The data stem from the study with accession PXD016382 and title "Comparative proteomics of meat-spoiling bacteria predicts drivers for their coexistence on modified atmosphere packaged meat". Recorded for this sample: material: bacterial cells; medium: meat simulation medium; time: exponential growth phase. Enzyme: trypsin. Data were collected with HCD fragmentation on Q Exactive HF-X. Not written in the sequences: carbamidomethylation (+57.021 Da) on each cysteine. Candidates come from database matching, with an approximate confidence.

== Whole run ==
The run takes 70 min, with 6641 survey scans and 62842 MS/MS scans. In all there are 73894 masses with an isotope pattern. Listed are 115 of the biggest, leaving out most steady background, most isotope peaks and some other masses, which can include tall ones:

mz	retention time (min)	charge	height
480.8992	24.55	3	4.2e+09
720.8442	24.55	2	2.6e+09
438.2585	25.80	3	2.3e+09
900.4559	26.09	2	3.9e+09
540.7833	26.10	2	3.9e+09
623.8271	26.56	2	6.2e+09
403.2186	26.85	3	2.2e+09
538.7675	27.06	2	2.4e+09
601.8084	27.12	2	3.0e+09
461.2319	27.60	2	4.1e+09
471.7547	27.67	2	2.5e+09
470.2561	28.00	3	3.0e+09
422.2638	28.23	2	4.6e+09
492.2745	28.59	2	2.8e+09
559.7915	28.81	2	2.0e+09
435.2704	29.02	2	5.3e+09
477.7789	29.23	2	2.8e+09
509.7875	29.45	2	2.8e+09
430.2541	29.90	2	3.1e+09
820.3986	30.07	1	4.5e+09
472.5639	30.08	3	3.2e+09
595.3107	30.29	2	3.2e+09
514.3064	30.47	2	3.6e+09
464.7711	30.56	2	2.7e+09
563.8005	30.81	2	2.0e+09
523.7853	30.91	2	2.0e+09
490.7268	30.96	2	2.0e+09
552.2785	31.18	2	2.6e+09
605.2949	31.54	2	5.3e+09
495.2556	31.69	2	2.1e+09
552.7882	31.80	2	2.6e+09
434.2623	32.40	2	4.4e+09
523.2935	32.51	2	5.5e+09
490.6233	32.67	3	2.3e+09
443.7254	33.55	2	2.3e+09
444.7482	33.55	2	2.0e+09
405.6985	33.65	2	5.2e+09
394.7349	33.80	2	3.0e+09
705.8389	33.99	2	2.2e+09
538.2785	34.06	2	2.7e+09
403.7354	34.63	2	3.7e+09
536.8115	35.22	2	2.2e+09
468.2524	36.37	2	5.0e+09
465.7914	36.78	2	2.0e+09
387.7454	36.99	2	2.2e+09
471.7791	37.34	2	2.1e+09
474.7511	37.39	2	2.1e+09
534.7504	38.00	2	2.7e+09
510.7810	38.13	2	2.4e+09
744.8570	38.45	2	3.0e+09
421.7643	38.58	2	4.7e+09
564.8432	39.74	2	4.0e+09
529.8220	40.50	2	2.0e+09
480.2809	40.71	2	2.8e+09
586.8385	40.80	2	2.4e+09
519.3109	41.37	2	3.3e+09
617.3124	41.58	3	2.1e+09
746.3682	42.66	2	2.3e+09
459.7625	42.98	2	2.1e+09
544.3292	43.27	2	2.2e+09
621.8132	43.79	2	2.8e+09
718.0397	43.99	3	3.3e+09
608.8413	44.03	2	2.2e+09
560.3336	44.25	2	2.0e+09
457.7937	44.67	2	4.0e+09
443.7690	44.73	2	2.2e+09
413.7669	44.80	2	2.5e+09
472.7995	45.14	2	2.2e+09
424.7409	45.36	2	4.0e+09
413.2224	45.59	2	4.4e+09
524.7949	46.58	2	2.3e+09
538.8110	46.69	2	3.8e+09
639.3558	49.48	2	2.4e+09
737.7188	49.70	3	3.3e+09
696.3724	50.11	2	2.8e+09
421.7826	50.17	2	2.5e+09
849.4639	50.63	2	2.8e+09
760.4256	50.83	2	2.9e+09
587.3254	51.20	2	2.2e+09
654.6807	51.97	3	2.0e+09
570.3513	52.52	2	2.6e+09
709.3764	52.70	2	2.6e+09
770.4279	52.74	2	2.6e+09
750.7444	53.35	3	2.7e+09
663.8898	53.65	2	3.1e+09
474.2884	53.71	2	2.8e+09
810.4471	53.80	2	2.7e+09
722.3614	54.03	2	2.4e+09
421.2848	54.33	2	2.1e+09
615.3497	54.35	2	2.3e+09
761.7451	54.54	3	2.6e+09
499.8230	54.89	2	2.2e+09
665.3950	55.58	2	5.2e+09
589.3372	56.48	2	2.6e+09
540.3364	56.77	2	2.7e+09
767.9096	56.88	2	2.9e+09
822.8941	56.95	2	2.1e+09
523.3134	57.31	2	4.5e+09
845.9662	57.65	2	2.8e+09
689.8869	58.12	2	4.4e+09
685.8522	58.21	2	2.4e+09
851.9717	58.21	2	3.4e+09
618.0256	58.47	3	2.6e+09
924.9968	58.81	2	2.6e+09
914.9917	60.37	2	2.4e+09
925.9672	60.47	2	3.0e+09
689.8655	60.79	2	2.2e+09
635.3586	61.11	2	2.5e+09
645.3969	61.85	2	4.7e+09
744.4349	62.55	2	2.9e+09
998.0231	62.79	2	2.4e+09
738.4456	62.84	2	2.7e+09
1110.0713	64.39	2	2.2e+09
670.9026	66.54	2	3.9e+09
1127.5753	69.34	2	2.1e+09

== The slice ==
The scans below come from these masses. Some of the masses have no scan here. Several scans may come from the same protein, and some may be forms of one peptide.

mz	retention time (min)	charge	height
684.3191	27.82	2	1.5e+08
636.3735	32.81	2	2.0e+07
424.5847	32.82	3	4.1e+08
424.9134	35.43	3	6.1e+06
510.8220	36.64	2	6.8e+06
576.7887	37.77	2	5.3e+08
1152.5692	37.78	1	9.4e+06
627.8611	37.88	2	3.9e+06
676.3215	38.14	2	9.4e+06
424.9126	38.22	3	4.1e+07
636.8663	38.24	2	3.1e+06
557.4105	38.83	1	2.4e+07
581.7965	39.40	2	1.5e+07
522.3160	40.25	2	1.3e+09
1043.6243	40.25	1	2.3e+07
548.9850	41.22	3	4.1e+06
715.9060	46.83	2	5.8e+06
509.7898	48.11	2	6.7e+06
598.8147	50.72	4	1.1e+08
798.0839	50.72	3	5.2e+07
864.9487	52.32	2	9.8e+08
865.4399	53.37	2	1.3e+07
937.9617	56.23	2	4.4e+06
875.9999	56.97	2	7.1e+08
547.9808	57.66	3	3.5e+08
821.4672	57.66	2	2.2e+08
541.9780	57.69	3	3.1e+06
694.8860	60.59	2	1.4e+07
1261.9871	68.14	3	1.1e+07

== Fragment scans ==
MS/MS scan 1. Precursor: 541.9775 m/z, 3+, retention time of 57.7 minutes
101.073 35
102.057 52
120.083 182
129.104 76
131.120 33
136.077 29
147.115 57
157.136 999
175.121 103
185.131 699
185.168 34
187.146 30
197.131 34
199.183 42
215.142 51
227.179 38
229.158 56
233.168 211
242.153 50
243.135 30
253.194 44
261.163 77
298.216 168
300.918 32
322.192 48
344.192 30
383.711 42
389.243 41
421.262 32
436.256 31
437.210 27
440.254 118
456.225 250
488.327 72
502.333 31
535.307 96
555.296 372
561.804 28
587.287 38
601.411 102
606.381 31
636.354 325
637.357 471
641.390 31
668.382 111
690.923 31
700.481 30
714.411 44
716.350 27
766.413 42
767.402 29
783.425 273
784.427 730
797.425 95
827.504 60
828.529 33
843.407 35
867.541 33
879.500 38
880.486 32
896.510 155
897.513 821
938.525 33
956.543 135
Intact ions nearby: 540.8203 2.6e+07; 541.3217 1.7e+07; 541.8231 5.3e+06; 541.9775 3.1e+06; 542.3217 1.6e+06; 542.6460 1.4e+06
First choice: RPSDVLEIT(-18.01)EILEK
Conf.: 0.50
Also possible: RPSDVLEITE(-18.01)ILEK, probability 0.35
These differ only in where the modification sits.
Explained peaks for the leading candidate: 147.115 [y1], 389.243 [y3], 502.333 [y4], 714.411 [y6], 827.504 [y7], 956.543 [y8], 456.225 [b4], 555.296 [b5], 668.382 [b6], 797.425 [b7], 561.804 [b10++], 129.104 [y1-H2O], 938.525 [y8-H2O], 102.057 [E immonium]

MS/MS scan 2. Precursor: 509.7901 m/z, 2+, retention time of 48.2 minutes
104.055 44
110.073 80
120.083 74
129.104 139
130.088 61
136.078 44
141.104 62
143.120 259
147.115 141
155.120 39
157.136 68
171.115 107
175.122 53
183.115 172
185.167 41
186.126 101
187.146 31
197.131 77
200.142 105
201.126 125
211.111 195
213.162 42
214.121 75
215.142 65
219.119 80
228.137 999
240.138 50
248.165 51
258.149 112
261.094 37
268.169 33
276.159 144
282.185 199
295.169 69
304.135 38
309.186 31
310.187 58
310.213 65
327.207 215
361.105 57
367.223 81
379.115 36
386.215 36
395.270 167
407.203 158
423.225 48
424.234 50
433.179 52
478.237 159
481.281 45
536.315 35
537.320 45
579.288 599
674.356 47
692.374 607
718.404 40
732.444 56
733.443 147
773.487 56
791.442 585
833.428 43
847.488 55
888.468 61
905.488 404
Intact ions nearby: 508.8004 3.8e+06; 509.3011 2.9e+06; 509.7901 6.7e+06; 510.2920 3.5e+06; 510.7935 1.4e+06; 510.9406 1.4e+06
First choice: no reliable match

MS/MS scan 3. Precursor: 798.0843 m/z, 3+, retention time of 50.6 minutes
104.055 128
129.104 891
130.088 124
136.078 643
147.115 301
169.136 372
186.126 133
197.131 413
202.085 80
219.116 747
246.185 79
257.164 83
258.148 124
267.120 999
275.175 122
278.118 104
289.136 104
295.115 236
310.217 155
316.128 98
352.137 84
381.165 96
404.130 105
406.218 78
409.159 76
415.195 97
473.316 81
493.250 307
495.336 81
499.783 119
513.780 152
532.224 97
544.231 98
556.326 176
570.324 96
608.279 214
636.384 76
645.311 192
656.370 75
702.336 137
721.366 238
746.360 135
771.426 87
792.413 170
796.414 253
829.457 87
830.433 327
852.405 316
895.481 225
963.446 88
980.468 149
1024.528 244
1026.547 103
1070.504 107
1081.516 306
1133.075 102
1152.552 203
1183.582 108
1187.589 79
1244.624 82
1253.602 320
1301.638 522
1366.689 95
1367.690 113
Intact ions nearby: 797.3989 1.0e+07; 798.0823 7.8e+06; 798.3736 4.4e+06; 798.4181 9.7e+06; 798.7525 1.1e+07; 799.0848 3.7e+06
First choice: KCNELGKPVITATQMLDSMQK
Conf.: 0.99
Explained peaks: 147.115 [y1], 275.175 [y2], 406.218 [y3], 493.250 [y4], 608.279 [y5], 721.366 [y6], 852.405 [y7], 980.468 [y8], 1081.516 [y9], 1152.552 [y10], 1253.602 [y11], 1366.689 [y12], 289.136 [b2], 532.224 [b4], 645.311 [b5], 702.336 [b6], 830.433 [b7], 1026.547 [b9], 513.780 [b9++], 570.324 [b10++], 656.370 [b12++], 129.104 [y1-H2O], 130.088 [y1-NH3], 257.164 [y2-H2O], 258.148 [y2-NH3], 963.446 [y8-NH3], 792.413 [precursor-NH3+++], 310.217 [int. PVI], 404.130 [int. CNE], 104.055 [M immonium], 1367.690 [y12 isotope]
Likely co-fragmented peptide: YMGGYEVCYNLVK (2+, m/z 798.38): 246.185 [y2], 295.115 [b2], 352.137 [b3], 409.159 [b4], 473.316 [y4], 636.384 [y5], 796.414 [y6], 895.481 [y7], 1024.528 [y8], 1187.589 [y9], 1301.638 [y11]

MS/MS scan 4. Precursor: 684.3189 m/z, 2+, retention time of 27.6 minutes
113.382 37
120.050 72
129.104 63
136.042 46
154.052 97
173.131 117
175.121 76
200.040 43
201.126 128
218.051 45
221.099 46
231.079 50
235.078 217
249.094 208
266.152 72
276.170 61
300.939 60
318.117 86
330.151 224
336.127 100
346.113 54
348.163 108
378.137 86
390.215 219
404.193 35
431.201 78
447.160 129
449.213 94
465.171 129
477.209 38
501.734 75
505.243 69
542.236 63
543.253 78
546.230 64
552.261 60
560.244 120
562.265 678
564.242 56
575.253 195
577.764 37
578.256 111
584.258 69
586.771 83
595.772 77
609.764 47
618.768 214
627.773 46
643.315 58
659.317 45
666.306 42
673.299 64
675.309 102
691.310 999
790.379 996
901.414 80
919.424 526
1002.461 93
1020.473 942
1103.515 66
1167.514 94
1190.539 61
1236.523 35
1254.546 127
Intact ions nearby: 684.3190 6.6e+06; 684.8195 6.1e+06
First choice: ISM(+15.99)TEVEGDNTR
Conf.: 0.99
Explained peaks: 175.121 [y1], 276.170 [y2], 390.215 [y3], 505.243 [y4], 562.265 [y5], 691.310 [y6], 790.379 [y7], 919.424 [y8], 1020.473 [y9], 1167.514 [y10], 584.258 [y10++], 1254.546 [y11], 627.773 [y11++], 201.126 [b2], 348.163 [b3], 449.213 [b4], 578.256 [b5], 673.299 [y6-H2O], 901.414 [y8-H2O], 1002.461 [y9-H2O], 501.734 [y9-H2O++], 1103.515 [y10-CH4SO], 552.261 [y10-CH4SO++], 575.253 [y10-H2O++], 1190.539 [y11-CH4SO], 1236.523 [y11-H2O], 595.772 [y11-CH4SO++], 618.768 [y11-H2O++], 330.151 [b3-H2O], 431.201 [b4-H2O], 560.244 [b5-H2O], 659.317 [b6-H2O], 173.131 [a2], 675.309 [precursor-H2O++], 221.099 [int. M(+15.99)T-CO], 235.078 [int. SM(+15.99)], 249.094 [int. M(+15.99)T], 318.117 [int. SM(+15.99)T-H2O], 336.127 [int. SM(+15.99)T], 378.137 [int. M(+15.99)TE], 465.171 [int. SM(+15.99)TE], 477.209 [int. M(+15.99)TEV]

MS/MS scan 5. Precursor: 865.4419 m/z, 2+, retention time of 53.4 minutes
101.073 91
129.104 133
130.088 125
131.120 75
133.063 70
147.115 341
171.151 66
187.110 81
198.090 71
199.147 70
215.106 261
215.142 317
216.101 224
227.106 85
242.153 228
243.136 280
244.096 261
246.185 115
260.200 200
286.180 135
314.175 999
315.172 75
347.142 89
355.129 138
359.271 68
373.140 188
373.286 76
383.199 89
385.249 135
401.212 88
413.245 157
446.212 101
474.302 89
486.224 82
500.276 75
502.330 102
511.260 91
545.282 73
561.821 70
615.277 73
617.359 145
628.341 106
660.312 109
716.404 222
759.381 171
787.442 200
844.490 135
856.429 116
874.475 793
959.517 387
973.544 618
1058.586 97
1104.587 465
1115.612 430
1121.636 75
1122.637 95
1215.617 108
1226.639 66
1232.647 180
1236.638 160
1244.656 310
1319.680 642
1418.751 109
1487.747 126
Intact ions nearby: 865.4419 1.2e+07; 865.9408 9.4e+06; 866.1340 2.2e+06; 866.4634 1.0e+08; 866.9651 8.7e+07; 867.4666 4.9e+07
First choice: IEN(+0.98)QEGVDNIDEILK
Conf.: 0.90
Also possible: IENQ(+0.98)EGVDNIDEILK, probability 0.05
These differ only in where the modification sits.
Explained peaks for the leading candidate: 147.115 [y1], 260.200 [y2], 373.286 [y3], 502.330 [y4], 617.359 [y5], 844.490 [y7], 959.517 [y8], 1058.586 [y9], 1115.612 [y10], 1244.656 [y11], 1487.747 [y13], 243.136 [b2], 486.224 [b4], 615.277 [b5], 129.104 [y1-H2O], 130.088 [y1-NH3], 1226.639 [y11-H2O], 215.142 [a2], 856.429 [precursor-H2O++], 355.129 [int. EN(+0.98)Q-H2O], 373.140 [int. EN(+0.98)Q], 101.073 [Q immonium]

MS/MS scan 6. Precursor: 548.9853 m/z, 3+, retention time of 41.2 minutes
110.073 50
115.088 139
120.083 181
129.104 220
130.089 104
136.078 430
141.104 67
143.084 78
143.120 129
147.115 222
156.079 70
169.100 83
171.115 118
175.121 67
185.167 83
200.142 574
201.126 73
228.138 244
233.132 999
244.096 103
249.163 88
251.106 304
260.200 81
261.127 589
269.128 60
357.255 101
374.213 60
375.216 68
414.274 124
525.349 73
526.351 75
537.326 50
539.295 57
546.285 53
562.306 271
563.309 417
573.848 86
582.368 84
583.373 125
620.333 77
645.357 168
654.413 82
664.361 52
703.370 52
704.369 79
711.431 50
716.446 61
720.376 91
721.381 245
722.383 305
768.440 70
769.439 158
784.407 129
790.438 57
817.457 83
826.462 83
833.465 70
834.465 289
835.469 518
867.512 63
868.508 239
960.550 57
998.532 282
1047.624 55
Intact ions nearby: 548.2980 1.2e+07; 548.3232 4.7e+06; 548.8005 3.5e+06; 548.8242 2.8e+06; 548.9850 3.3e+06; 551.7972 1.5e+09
First choice: AANEIVTVVKN(+0.98)SGTLK
Conf.: 0.70
Explained peaks: 147.115 [y1], 260.200 [y2], 620.333 [y6], 1047.624 [y10], 573.848 [y11++], 143.084 [b2], 129.104 [y1-H2O], 130.089 [y1-NH3], 201.126 [y4-NH3++], 562.306 [b11-NH3++], 115.088 [a2]

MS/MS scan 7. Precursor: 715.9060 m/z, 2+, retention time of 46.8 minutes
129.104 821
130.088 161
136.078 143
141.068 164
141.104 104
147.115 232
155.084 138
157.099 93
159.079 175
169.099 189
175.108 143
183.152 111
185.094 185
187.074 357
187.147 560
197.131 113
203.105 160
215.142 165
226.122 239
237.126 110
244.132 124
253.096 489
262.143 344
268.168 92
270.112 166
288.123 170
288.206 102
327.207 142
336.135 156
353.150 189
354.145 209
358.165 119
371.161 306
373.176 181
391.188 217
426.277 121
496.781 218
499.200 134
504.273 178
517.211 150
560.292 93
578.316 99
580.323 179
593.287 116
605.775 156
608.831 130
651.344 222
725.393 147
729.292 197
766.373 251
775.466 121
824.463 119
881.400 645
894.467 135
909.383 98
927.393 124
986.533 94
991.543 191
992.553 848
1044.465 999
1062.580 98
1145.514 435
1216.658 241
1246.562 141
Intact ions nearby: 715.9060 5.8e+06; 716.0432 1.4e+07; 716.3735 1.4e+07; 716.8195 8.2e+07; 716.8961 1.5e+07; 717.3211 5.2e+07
First choice: TIGPASESVETLVK
Conf.: 0.85
Explained peaks: 147.115 [y1], 775.466 [y7], 991.543 [y9], 1062.580 [y10], 580.323 [y11++], 1216.658 [y12], 608.831 [y12++], 215.142 [b2], 129.104 [y1-H2O], 130.088 [y1-NH3], 197.131 [b2-H2O], 187.147 [a2]

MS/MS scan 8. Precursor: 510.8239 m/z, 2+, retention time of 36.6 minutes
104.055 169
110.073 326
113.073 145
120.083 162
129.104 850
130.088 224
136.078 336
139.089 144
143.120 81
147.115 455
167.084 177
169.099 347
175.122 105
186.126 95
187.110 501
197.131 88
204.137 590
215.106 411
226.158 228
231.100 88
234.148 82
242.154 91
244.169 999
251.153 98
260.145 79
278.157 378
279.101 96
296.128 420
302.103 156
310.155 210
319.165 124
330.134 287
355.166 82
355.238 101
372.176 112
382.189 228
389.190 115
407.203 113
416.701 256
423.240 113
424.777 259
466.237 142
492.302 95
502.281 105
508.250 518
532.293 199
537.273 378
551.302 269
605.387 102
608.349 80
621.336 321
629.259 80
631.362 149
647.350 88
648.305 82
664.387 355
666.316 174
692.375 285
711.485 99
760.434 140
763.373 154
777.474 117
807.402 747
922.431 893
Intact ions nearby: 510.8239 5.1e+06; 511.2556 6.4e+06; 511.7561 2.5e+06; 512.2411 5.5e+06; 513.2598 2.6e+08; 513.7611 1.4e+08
First choice: ATHIQIIPK
Conf.: 0.99
Explained peaks: 147.115 [y1], 244.169 [y2], 711.485 [y6], 424.777 [y7++], 310.155 [b3], 423.240 [b4], 551.302 [b5], 664.387 [b6], 777.474 [b7], 129.104 [y1-H2O], 130.088 [y1-NH3], 226.158 [y2-H2O], 355.238 [int. IQI], 492.302 [int. HIQI], 110.073 [H immonium]

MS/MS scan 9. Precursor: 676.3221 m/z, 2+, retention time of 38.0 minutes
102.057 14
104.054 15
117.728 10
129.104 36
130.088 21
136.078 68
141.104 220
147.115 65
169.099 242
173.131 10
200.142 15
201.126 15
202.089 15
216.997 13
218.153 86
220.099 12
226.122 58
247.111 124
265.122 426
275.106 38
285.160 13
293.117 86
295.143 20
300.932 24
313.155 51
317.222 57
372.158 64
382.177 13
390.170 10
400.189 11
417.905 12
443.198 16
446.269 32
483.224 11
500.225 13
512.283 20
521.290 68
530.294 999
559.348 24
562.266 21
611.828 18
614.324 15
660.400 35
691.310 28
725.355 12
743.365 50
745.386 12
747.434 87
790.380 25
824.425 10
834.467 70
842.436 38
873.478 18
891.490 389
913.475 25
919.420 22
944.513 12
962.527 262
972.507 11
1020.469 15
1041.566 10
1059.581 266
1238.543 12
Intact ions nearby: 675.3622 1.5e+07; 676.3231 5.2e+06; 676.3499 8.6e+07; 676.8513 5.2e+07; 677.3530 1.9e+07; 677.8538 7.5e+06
Compared with scan 4, this peptide measures about 15.99 Da lighter. The peaks in common include scan 4's b2, y5, y6, y8 and y9. Shifted by that mass: that scan's y11 to 1238.543.
First choice: ISMTEVEGDNTR
Conf.: 0.90
Explained peaks: 562.266 [y5], 691.310 [y6], 919.420 [y8], 1020.469 [y9], 1238.543 [y11], 201.126 [b2], 790.380 [b7], 173.131 [a2], 102.057 [E immonium], 104.054 [M immonium]
Likely co-fragmented peptide: EYPAGSSTLEVAK (2+, m/z 676.35): 147.115 [y1], 218.153 [y2], 293.117 [b2], 317.222 [y3], 390.170 [b3], 446.269 [y4], 559.348 [y5], 660.400 [y6], 747.434 [y7], 834.467 [y8], 891.490 [y9], 962.527 [y10], 1059.581 [y11]

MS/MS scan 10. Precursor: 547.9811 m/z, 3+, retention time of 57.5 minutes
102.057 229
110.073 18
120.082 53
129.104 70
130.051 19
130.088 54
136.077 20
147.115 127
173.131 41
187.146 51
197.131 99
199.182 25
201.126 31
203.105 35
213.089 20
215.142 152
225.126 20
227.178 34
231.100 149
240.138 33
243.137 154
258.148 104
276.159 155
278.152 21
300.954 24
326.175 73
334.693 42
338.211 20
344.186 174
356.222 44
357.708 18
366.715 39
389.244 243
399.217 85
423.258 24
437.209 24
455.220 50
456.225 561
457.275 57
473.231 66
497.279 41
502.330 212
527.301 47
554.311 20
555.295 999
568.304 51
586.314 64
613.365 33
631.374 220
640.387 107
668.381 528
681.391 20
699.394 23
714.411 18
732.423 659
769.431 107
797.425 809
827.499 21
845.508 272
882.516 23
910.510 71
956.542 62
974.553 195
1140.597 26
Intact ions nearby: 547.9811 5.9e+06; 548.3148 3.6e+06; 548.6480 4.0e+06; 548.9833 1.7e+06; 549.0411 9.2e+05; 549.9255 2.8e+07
First choice: RPSDVLEITEILEK
Conf.: 0.99
Explained peaks: 147.115 [y1], 276.159 [y2], 389.244 [y3], 502.330 [y4], 631.374 [y5], 732.423 [y6], 366.715 [y6++], 845.508 [y7], 423.258 [y7++], 974.553 [y8], 456.225 [b4], 555.295 [b5], 278.152 [b5++], 668.381 [b6], 334.693 [b6++], 797.425 [b7], 399.217 [b7++], 910.510 [b8], 1140.597 [b10], 129.104 [y1-H2O], 130.088 [y1-NH3], 258.148 [y2-H2O], 613.365 [y5-H2O], 714.411 [y6-H2O], 357.708 [y6-H2O++], 827.499 [y7-H2O], 956.542 [y8-H2O], 497.279 [b9-H2O++], 527.301 [a5], 640.387 [a6], 769.431 [a7], 882.516 [a8], 187.146 [int. IT-CO], 197.131 [int. IT-H2O], 199.182 [int. IL-CO], 203.105 [int. TE-CO], 213.089 [int. TE-H2O], 215.142 [int. IT], 225.126 [int. LE-H2O], 227.178 [int. IL], 231.100 [int. TE], 243.137 [int. LE], 326.175 [int. EIT-H2O], 338.211 [int. LEI-H2O], 344.186 [int. EIT], 356.222 [int. LEI], 473.231 [int. EITE], 102.057 [E immonium]

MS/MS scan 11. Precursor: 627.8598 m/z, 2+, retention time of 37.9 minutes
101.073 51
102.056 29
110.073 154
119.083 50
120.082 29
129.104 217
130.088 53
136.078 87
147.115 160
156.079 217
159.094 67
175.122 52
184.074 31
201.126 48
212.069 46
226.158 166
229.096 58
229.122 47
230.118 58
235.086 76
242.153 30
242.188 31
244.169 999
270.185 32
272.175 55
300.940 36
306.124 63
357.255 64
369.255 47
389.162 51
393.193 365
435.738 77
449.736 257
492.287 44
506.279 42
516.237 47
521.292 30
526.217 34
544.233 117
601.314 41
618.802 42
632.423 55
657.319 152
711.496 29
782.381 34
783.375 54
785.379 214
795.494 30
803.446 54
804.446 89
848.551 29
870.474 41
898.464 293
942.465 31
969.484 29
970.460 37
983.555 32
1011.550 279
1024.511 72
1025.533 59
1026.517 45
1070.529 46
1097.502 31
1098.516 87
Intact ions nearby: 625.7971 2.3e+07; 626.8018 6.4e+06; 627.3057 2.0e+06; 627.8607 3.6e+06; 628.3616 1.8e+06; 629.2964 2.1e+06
Against scan 8, the neutral mass is about 234.07 Da heavier. Shared peaks include that scan's y1 and y2. Moved by the same mass: that scan's b3 to 544.233 (b5 here), b4 to 657.319 (b6 here), b5 to 785.379 (b7 here), b6 to 898.464 (b8 here), b7 to 1011.550 (b9 here).
First choice: HN(-17.03)ATHIQIIPK
Conf.: 0.70
Explained peaks: 147.115 [y1], 244.169 [y2], 357.255 [y3], 848.551 [y7], 235.086 [b2], 306.124 [b3], 544.233 [b5], 657.319 [b6], 785.379 [b7], 393.193 [b7++], 898.464 [b8], 449.736 [b8++], 1011.550 [b9], 506.279 [b9++], 129.104 [y1-H2O], 130.088 [y1-NH3], 226.158 [y2-H2O], 389.162 [b4-H2O], 526.217 [b5-H2O], 516.237 [a5], 870.474 [a8], 983.555 [a9], 242.153 [int. IQ], 101.073 [Q immonium], 110.073 [H immonium]

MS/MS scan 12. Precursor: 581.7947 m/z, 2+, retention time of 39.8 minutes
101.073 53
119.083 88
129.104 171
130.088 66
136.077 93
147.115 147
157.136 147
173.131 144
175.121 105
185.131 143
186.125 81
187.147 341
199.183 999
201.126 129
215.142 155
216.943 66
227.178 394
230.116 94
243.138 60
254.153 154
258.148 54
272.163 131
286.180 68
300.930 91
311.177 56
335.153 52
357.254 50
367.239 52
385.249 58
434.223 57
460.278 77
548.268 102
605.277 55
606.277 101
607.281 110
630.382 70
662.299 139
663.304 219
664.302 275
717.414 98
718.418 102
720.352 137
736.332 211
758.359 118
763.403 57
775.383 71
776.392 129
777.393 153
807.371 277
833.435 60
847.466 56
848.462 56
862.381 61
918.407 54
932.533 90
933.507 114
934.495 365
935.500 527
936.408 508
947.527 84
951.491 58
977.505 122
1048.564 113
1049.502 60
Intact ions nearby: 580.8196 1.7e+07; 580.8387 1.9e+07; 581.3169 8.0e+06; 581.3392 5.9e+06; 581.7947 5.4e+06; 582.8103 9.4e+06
First choice: LIEAGMNVCR
Conf.: 0.99
Explained peaks: 175.121 [y1], 335.153 [y2], 434.223 [y3], 548.268 [y4], 736.332 [y6], 807.371 [y7], 936.408 [y8], 1049.502 [y9], 227.178 [b2], 918.407 [y8-H2O], 199.183 [a2]

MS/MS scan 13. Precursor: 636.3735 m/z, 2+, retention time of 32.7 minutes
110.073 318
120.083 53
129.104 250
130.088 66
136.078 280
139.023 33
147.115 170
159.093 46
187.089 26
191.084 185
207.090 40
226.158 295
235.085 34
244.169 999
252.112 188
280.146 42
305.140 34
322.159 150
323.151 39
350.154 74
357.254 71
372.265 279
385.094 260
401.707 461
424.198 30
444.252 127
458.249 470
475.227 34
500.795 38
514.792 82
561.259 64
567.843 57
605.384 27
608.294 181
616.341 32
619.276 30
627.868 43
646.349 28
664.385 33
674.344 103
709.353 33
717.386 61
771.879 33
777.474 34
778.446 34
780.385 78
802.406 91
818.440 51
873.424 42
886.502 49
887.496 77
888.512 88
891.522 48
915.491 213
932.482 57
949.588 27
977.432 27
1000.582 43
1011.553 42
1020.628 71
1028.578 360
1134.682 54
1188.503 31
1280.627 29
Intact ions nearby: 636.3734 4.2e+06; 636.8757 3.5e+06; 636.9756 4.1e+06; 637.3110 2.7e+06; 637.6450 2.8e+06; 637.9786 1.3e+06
Compared with scan 8, this peptide measures about 251.10 Da heavier. Recurring here: that scan's y1 and y2. Shifted by that mass: that scan's b3 to 561.259 (b5 here), b4 to 674.344 (b6 here), b5 to 802.406 (b7 here), b6 to 915.491 (b8 here), b7 to 1028.578 (b9 here).
First choice: HNATHIQIIPK
Conf.: 0.99
Explained peaks: 147.115 [y1], 244.169 [y2], 357.254 [y3], 949.588 [y8], 1020.628 [y9], 1134.682 [y10], 567.843 [y10++], 252.112 [b2], 323.151 [b3], 424.198 [b4], 561.259 [b5], 674.344 [b6], 802.406 [b7], 401.707 [b7++], 915.491 [b8], 458.249 [b8++], 1028.578 [b9], 514.792 [b9++], 129.104 [y1-H2O], 130.088 [y1-NH3], 226.158 [y2-H2O], 235.085 [b2-NH3], 305.140 [b3-H2O], 1011.553 [b9-NH3], 646.349 [a6], 887.496 [a8], 1000.582 [a9], 110.073 [H immonium]
Likely co-fragmented peptide: YWAAHNSFNTTEDPKK (3+, m/z 636.97): 350.154 [b2], 372.265 [y3], 616.341 [y5], 717.386 [y6], 818.440 [y7], 932.482 [y8], 1280.627 [y11]

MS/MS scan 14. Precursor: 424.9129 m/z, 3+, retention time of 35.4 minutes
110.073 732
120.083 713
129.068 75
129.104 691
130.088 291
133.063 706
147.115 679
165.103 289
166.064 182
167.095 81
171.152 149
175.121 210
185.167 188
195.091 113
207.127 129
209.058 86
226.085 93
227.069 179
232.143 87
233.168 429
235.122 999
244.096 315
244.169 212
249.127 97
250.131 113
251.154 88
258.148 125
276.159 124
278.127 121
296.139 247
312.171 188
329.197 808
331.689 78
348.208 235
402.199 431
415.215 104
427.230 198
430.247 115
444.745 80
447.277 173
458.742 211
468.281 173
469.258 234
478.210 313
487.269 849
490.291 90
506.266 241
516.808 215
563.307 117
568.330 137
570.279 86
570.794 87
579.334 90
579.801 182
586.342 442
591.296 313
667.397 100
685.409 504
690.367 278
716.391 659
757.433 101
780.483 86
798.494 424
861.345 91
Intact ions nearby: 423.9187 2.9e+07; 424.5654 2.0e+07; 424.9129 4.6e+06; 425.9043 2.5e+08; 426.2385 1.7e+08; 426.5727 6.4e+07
First choice: HN(+0.98)ATHIQIIPK
Conf.: 0.45
Explained peaks: 147.115 [y1], 244.169 [y2], 568.330 [y10++], 402.199 [b7++], 458.742 [b8++], 129.104 [y1-H2O], 130.088 [y1-NH3], 296.139 [a3], 110.073 [H immonium]

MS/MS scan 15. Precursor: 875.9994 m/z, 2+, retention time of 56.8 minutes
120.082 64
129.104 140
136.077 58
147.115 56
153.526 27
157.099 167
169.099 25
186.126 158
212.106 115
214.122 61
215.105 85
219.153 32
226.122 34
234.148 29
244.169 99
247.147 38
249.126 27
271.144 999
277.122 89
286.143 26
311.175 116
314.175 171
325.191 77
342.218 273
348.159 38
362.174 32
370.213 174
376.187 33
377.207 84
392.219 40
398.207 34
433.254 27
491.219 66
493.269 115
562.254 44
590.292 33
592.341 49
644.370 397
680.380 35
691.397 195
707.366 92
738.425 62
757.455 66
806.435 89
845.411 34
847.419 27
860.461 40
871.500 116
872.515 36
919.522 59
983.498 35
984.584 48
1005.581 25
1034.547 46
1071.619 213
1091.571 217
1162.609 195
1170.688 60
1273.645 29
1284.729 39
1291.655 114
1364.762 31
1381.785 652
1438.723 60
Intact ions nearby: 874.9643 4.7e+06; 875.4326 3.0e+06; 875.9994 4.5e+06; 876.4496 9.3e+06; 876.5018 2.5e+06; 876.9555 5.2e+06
First choice: GVNVPNVSINLPGITEK
Conf.: 0.99
Explained peaks: 147.115 [y1], 377.207 [y3], 644.370 [y6], 757.455 [y7], 871.500 [y8], 984.584 [y9], 1071.619 [y10], 1170.688 [y11], 1284.729 [y12], 1381.785 [y13], 691.397 [y13++], 157.099 [b2], 271.144 [b3], 370.213 [b4], 680.380 [b7], 1364.762 [y13-NH3], 129.104 [a2], 342.218 [a4], 186.126 [int. VN-CO], 212.106 [int. PN], 214.122 [int. VN], 311.175 [int. NVP], 325.191 [int. NLP], 398.207 [int. PNVS]
Likely co-fragmented peptide: VDVFEAGDIVDVTGTSK (2+, m/z 876.45): 215.105 [b2], 234.148 [y2], 314.175 [b3], 392.219 [y4], 493.269 [y5], 590.292 [b5], 592.341 [y6], 707.366 [y7], 806.435 [y8], 919.522 [y9], 1034.547 [y10], 1091.571 [y11], 1162.609 [y12], 1291.655 [y13], 1438.723 [y14]

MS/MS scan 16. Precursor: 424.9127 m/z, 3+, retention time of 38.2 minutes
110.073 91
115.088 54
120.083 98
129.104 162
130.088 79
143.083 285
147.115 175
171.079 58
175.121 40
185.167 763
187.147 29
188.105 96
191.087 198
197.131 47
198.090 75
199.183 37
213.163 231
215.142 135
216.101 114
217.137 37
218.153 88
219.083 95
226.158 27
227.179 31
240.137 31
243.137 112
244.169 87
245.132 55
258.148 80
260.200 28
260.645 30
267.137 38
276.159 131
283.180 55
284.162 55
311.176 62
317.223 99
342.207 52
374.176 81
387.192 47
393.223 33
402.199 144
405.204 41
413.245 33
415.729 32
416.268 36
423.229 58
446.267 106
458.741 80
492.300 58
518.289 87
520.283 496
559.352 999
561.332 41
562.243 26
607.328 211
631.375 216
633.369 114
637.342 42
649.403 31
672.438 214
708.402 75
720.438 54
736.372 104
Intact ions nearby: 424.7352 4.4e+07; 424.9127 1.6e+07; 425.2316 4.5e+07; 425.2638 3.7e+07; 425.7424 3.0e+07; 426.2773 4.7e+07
First choice: TIIQDAIEELK
Conf.: 0.85
Explained peaks: 147.115 [y1], 260.200 [y2], 518.289 [y4], 631.375 [y5], 215.142 [b2], 129.104 [y1-H2O], 130.088 [y1-NH3], 197.131 [b2-H2O], 187.147 [a2]

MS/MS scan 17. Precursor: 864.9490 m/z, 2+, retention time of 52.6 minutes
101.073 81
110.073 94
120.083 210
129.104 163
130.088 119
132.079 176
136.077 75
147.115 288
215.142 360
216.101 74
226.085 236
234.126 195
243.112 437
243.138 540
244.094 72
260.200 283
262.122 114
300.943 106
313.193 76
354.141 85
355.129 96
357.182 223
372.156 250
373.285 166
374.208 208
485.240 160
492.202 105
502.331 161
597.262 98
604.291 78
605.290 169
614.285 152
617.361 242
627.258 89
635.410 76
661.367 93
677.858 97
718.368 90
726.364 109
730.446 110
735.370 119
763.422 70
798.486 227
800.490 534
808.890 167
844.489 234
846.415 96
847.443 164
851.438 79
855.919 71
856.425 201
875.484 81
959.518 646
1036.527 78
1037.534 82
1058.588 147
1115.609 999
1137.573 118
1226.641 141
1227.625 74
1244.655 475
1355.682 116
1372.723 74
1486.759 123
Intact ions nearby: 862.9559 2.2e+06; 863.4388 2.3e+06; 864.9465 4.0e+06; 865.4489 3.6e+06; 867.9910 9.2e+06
Compared with scan 5, this peptide measures about 0.99 Da lighter. The peaks in common include scan 5's y3, y4, y5, y7, y8, y9, y10 and y11. Shifted by that mass: scan 5's b4 to 485.240, b5 to 614.285, y13 to 1486.759.
First choice: IENQEGVDNIDEILK
Conf.: 0.99
Explained peaks: 147.115 [y1], 260.200 [y2], 373.285 [y3], 502.331 [y4], 617.361 [y5], 730.446 [y6], 844.489 [y7], 959.518 [y8], 1058.588 [y9], 1115.609 [y10], 1244.655 [y11], 1372.723 [y12], 1486.759 [y13], 243.138 [b2], 357.182 [b3], 485.240 [b4], 614.285 [b5], 129.104 [y1-H2O], 130.088 [y1-NH3], 1226.641 [y11-H2O], 1227.625 [y11-NH3], 1355.682 [y12-NH3], 677.858 [y12-H2O++], 735.370 [y13-NH3++], 597.262 [b5-NH3], 215.142 [a2], 216.101 [int. EN-CO], 226.085 [int. EN-H2O], 243.112 [int. NQ], 244.094 [int. EN], 372.156 [int. ENQ], 101.073 [Q immonium]

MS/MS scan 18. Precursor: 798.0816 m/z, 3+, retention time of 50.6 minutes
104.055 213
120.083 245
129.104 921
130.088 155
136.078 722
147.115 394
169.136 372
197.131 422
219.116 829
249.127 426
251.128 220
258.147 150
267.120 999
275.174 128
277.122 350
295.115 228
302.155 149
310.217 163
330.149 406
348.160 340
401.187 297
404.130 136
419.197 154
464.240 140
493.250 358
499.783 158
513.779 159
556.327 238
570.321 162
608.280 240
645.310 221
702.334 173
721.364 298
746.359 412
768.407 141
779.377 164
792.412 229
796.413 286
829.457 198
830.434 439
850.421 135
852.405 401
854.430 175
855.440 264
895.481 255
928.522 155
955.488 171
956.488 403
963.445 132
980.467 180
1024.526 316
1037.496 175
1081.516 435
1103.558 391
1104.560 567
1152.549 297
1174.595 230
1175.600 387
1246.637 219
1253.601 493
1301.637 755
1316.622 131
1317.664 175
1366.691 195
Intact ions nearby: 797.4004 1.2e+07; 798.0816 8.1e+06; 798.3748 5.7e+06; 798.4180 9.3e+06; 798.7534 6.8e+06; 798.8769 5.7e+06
The same precursor as scan 3 and at about the same time. The peaks in common include that scan's y5, y6, y7, y8, y9, y10, y11 and y12.
First choice: KCNELGKPVITATQMLDSMQK
Conf.: 0.99
Explained peaks: 147.115 [y1], 275.174 [y2], 493.250 [y4], 608.280 [y5], 721.364 [y6], 852.405 [y7], 980.467 [y8], 1081.516 [y9], 1152.549 [y10], 1253.601 [y11], 1366.691 [y12], 645.310 [b5], 702.334 [b6], 830.434 [b7], 464.240 [b8++], 513.779 [b9++], 570.321 [b10++], 129.104 [y1-H2O], 130.088 [y1-NH3], 258.147 [y2-NH3], 963.445 [y8-NH3], 792.412 [precursor-NH3+++], 310.217 [int. PVI], 404.130 [int. CNE], 104.055 [M immonium]
Likely co-fragmented peptide: YMGGYEVCYNLVK (2+, m/z 798.38): 295.115 [b2], 796.413 [y6], 895.481 [y7], 1024.526 [y8], 1301.637 [y11]

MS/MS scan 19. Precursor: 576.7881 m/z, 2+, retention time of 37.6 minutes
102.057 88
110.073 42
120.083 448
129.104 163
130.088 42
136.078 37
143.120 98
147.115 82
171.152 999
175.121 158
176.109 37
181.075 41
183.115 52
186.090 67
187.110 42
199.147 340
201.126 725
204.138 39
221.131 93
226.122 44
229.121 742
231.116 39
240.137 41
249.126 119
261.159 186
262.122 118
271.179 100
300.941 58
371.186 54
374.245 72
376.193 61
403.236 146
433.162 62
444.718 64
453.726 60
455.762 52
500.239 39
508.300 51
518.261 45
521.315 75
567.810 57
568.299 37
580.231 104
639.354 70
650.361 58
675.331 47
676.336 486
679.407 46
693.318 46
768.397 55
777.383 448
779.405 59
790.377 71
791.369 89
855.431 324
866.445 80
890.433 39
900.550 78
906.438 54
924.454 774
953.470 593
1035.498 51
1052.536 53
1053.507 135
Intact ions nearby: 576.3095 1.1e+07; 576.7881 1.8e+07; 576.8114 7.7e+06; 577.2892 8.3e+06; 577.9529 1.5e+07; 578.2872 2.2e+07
First choice: VEFTTGDVER
Conf.: 0.99
Explained peaks: 175.121 [y1], 403.236 [y3], 518.261 [y4], 676.336 [y6], 777.383 [y7], 924.454 [y8], 1053.507 [y9], 229.121 [b2], 376.193 [b3], 906.438 [y8-H2O], 453.726 [y8-H2O++], 201.126 [a2], 221.131 [int. FT-CO], 231.116 [int. FT-H2O], 249.126 [int. FT], 102.057 [E immonium], 120.083 [F immonium]
Likely co-fragmented peptide: VVSSEEFINK (2+, m/z 576.31): 147.115 [y1], 199.147 [b2], 261.159 [y2], 374.245 [y3], 521.315 [y4], 650.361 [y5], 779.405 [y6], 953.470 [y8], 1052.536 [y9]

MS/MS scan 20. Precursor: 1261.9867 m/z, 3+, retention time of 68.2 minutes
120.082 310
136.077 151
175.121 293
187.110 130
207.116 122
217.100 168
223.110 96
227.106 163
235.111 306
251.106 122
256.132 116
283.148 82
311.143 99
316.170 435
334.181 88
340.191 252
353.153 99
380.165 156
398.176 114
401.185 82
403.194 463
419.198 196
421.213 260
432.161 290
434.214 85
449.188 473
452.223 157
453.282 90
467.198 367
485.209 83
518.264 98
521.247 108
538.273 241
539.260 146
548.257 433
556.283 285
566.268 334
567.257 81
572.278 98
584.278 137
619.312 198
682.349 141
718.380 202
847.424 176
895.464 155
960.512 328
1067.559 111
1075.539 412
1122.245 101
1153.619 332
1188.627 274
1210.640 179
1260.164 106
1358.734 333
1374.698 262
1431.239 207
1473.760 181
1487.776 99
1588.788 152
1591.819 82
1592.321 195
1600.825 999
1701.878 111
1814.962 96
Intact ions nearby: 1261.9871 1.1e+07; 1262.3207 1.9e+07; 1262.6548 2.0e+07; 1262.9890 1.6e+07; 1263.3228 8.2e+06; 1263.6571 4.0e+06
First choice: FSVSYPELINDVNPGSHILLDDGLIDLEVTDIDR
Conf.: 0.99
Explained peaks: 175.121 [y1], 518.264 [y4], 619.312 [y5], 718.380 [y6], 847.424 [y7], 960.512 [y8], 1075.539 [y9], 538.273 [y9++], 1188.627 [y10], 1358.734 [y12], 1473.760 [y13], 1588.788 [y14], 1701.878 [y15], 1814.962 [y16], 1153.619 [y21++], 1210.640 [y22++], 1260.164 [y23++], 1374.698 [y25++], 1431.239 [y26++], 235.111 [b2], 334.181 [b3], 421.213 [b4], 584.278 [b5], 1067.559 [y19-H2O++], 1592.321 [y29-NH3++], 217.100 [b2-H2O], 316.170 [b3-H2O], 566.268 [b5-H2O], 207.116 [a2], 556.283 [a5], 187.110 [int. SV], 223.110 [int. SY-CO], 227.106 [int. PE], 251.106 [int. SY], 340.191 [int. PEL], 682.349 [int. PELIND], 120.082 [F immonium], 136.077 [Y immonium]

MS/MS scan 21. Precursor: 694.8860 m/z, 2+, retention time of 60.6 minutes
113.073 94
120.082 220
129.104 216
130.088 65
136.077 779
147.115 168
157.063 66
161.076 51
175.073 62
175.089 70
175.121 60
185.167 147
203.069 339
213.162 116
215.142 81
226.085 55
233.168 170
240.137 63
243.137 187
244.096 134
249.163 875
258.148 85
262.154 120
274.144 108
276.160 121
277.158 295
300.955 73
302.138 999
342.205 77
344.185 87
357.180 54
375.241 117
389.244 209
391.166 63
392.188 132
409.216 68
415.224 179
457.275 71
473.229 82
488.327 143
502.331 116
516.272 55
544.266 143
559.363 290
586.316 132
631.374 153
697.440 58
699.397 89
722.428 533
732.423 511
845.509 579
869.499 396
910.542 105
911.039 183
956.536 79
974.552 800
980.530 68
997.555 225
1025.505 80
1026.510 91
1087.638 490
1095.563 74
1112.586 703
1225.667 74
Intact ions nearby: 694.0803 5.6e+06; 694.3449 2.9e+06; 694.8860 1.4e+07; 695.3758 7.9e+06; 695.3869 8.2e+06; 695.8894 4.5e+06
Compared with scan 10, this peptide measures about 253.16 Da lighter. The peaks in common include that scan's y1, y2, y3, y4, y5, y6, y7 and y8. Shifted by that mass: that scan's b5 to 302.138 (b3 here), b6 to 415.224 (b4 here), b7 to 544.266 (b5 here).
First choice: SDVLEITEILEK
Conf.: 0.99
Explained peaks: 147.115 [y1], 276.160 [y2], 389.244 [y3], 502.331 [y4], 631.374 [y5], 732.423 [y6], 845.509 [y7], 974.552 [y8], 1087.638 [y9], 203.069 [b2], 302.138 [b3], 415.224 [b4], 544.266 [b5], 129.104 [y1-H2O], 130.088 [y1-NH3], 258.148 [y2-H2O], 956.536 [y8-H2O], 175.073 [a2], 274.144 [a3], 516.272 [a5], 342.205 [int. VLE], 344.185 [int. EIT], 457.275 [int. LEIT], 473.229 [int. EITE]

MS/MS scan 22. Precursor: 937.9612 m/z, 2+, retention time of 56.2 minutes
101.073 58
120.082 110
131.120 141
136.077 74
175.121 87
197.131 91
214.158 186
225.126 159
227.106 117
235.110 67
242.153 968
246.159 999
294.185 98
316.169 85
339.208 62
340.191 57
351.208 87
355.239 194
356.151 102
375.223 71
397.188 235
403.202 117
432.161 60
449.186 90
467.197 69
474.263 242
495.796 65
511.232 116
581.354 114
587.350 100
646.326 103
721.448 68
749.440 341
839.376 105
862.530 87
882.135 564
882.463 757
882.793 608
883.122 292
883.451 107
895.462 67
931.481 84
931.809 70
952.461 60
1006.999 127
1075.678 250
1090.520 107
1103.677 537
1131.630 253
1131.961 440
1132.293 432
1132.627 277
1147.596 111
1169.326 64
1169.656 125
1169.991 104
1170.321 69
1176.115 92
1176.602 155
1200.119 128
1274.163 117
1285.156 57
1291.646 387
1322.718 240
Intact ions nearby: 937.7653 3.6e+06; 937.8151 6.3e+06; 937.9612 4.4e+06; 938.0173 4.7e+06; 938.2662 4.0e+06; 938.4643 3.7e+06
First choice: FSVSYPELINDVNPGSH
Conf.: 0.85
Explained peaks: 397.188 [y4], 511.232 [y5], 839.376 [y8], 952.461 [y9], 1291.646 [y12], 646.326 [y12++], 235.110 [b2], 316.169 [b3-H2O], 403.202 [b4-H2O], 120.082 [F immonium], 136.077 [Y immonium]

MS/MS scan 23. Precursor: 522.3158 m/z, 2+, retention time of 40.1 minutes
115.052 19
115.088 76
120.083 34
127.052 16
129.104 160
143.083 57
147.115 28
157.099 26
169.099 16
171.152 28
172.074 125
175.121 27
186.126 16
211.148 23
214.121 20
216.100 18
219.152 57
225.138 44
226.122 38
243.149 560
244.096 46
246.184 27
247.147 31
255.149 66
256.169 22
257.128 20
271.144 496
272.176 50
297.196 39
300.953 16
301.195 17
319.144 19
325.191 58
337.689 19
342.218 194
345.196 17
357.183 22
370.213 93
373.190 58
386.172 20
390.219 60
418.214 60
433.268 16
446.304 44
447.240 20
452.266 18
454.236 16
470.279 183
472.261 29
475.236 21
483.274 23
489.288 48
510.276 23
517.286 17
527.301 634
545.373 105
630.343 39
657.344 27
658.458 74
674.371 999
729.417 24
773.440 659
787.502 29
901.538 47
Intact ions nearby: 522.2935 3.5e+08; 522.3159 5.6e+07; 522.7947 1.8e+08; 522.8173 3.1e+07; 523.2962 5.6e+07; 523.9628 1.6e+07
First choice: AANEIVTVVK
Conf.: 0.90
Explained peaks: 147.115 [y1], 246.184 [y2], 446.304 [y4], 545.373 [y5], 658.458 [y6], 787.502 [y7], 901.538 [y8], 143.083 [b2], 257.128 [b3], 386.172 [b4], 129.104 [y1-H2O], 115.088 [a2]
Likely co-fragmented peptide: GGGVVFGPTPR (2+, m/z 522.29): 115.052 [b2], 172.074 [b3], 175.121 [y1], 271.144 [b4], 272.176 [y2], 370.213 [b5], 470.279 [y4], 517.286 [b6], 527.301 [y5], 674.371 [y6], 773.440 [y7]

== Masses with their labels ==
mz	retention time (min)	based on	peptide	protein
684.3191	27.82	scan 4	ISM(+15.99)TEVEGDNTR	pyk
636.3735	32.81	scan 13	HNATHIQIIPK	pyk
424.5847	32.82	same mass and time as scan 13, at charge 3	HNATHIQIIPK	pyk
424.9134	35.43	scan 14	HN(+0.98)ATHIQIIPK (only a guess)	pyk, if the peptide is right
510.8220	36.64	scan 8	ATHIQIIPK	pyk
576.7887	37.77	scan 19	VEFTTGDVER	pyk
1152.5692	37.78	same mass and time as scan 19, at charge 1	VEFTTGDVER	pyk
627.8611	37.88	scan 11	HN(-17.03)ATHIQIIPK (uncertain)	pyk, if the peptide is right
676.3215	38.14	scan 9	ISMTEVEGDNTR	pyk
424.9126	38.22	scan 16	TIIQDAIEELK	parC
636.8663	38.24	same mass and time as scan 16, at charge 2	TIIQDAIEELK	parC
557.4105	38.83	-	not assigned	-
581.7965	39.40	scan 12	LIEAGMNVCR	pyk
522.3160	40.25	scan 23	AANEIVTVVK	pyk
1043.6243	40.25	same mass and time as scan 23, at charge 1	AANEIVTVVK	pyk
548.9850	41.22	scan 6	AANEIVTVVKN(+0.98)SGTLK (uncertain)	pyk, if the peptide is right
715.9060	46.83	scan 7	TIGPASESVETLVK	pyk
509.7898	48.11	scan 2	not assigned	-
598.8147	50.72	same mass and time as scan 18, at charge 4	KCNELGKPVITATQMLDSMQK	pyk
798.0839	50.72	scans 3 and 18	KCNELGKPVITATQMLDSMQK	pyk
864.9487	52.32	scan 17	IENQEGVDNIDEILK	pyk
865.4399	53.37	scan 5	IEN(+0.98)QEGVDNIDEILK (site uncertain)	pyk
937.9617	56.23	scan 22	FSVSYPELINDVNPGSH	pyk
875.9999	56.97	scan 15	GVNVPNVSINLPGITEK	pyk
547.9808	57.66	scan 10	RPSDVLEITEILEK	pyk
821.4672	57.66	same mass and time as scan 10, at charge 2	RPSDVLEITEILEK	pyk
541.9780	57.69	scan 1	RPSDVLEIT(-18.01)EILEK (site uncertain)	pyk
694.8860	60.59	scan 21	SDVLEITEILEK	pyk
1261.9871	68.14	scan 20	FSVSYPELINDVNPGSHILLDDGLIDLEVTDIDR	pyk

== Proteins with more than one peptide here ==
- Scans 1, 3, 4, 5, 7, 8, 9, 10, 12, 13, 15, 17, 18, 19, 20, 21, 22 and 23: 14 peptides of Pyruvate kinase (pyk, A0AAW9JYQ7). These scans cover residues 9-32, 82-147, 157-173, 196-235 and 266-286 of its 585 residues. Scans 6, 11 and 14 may belong here too.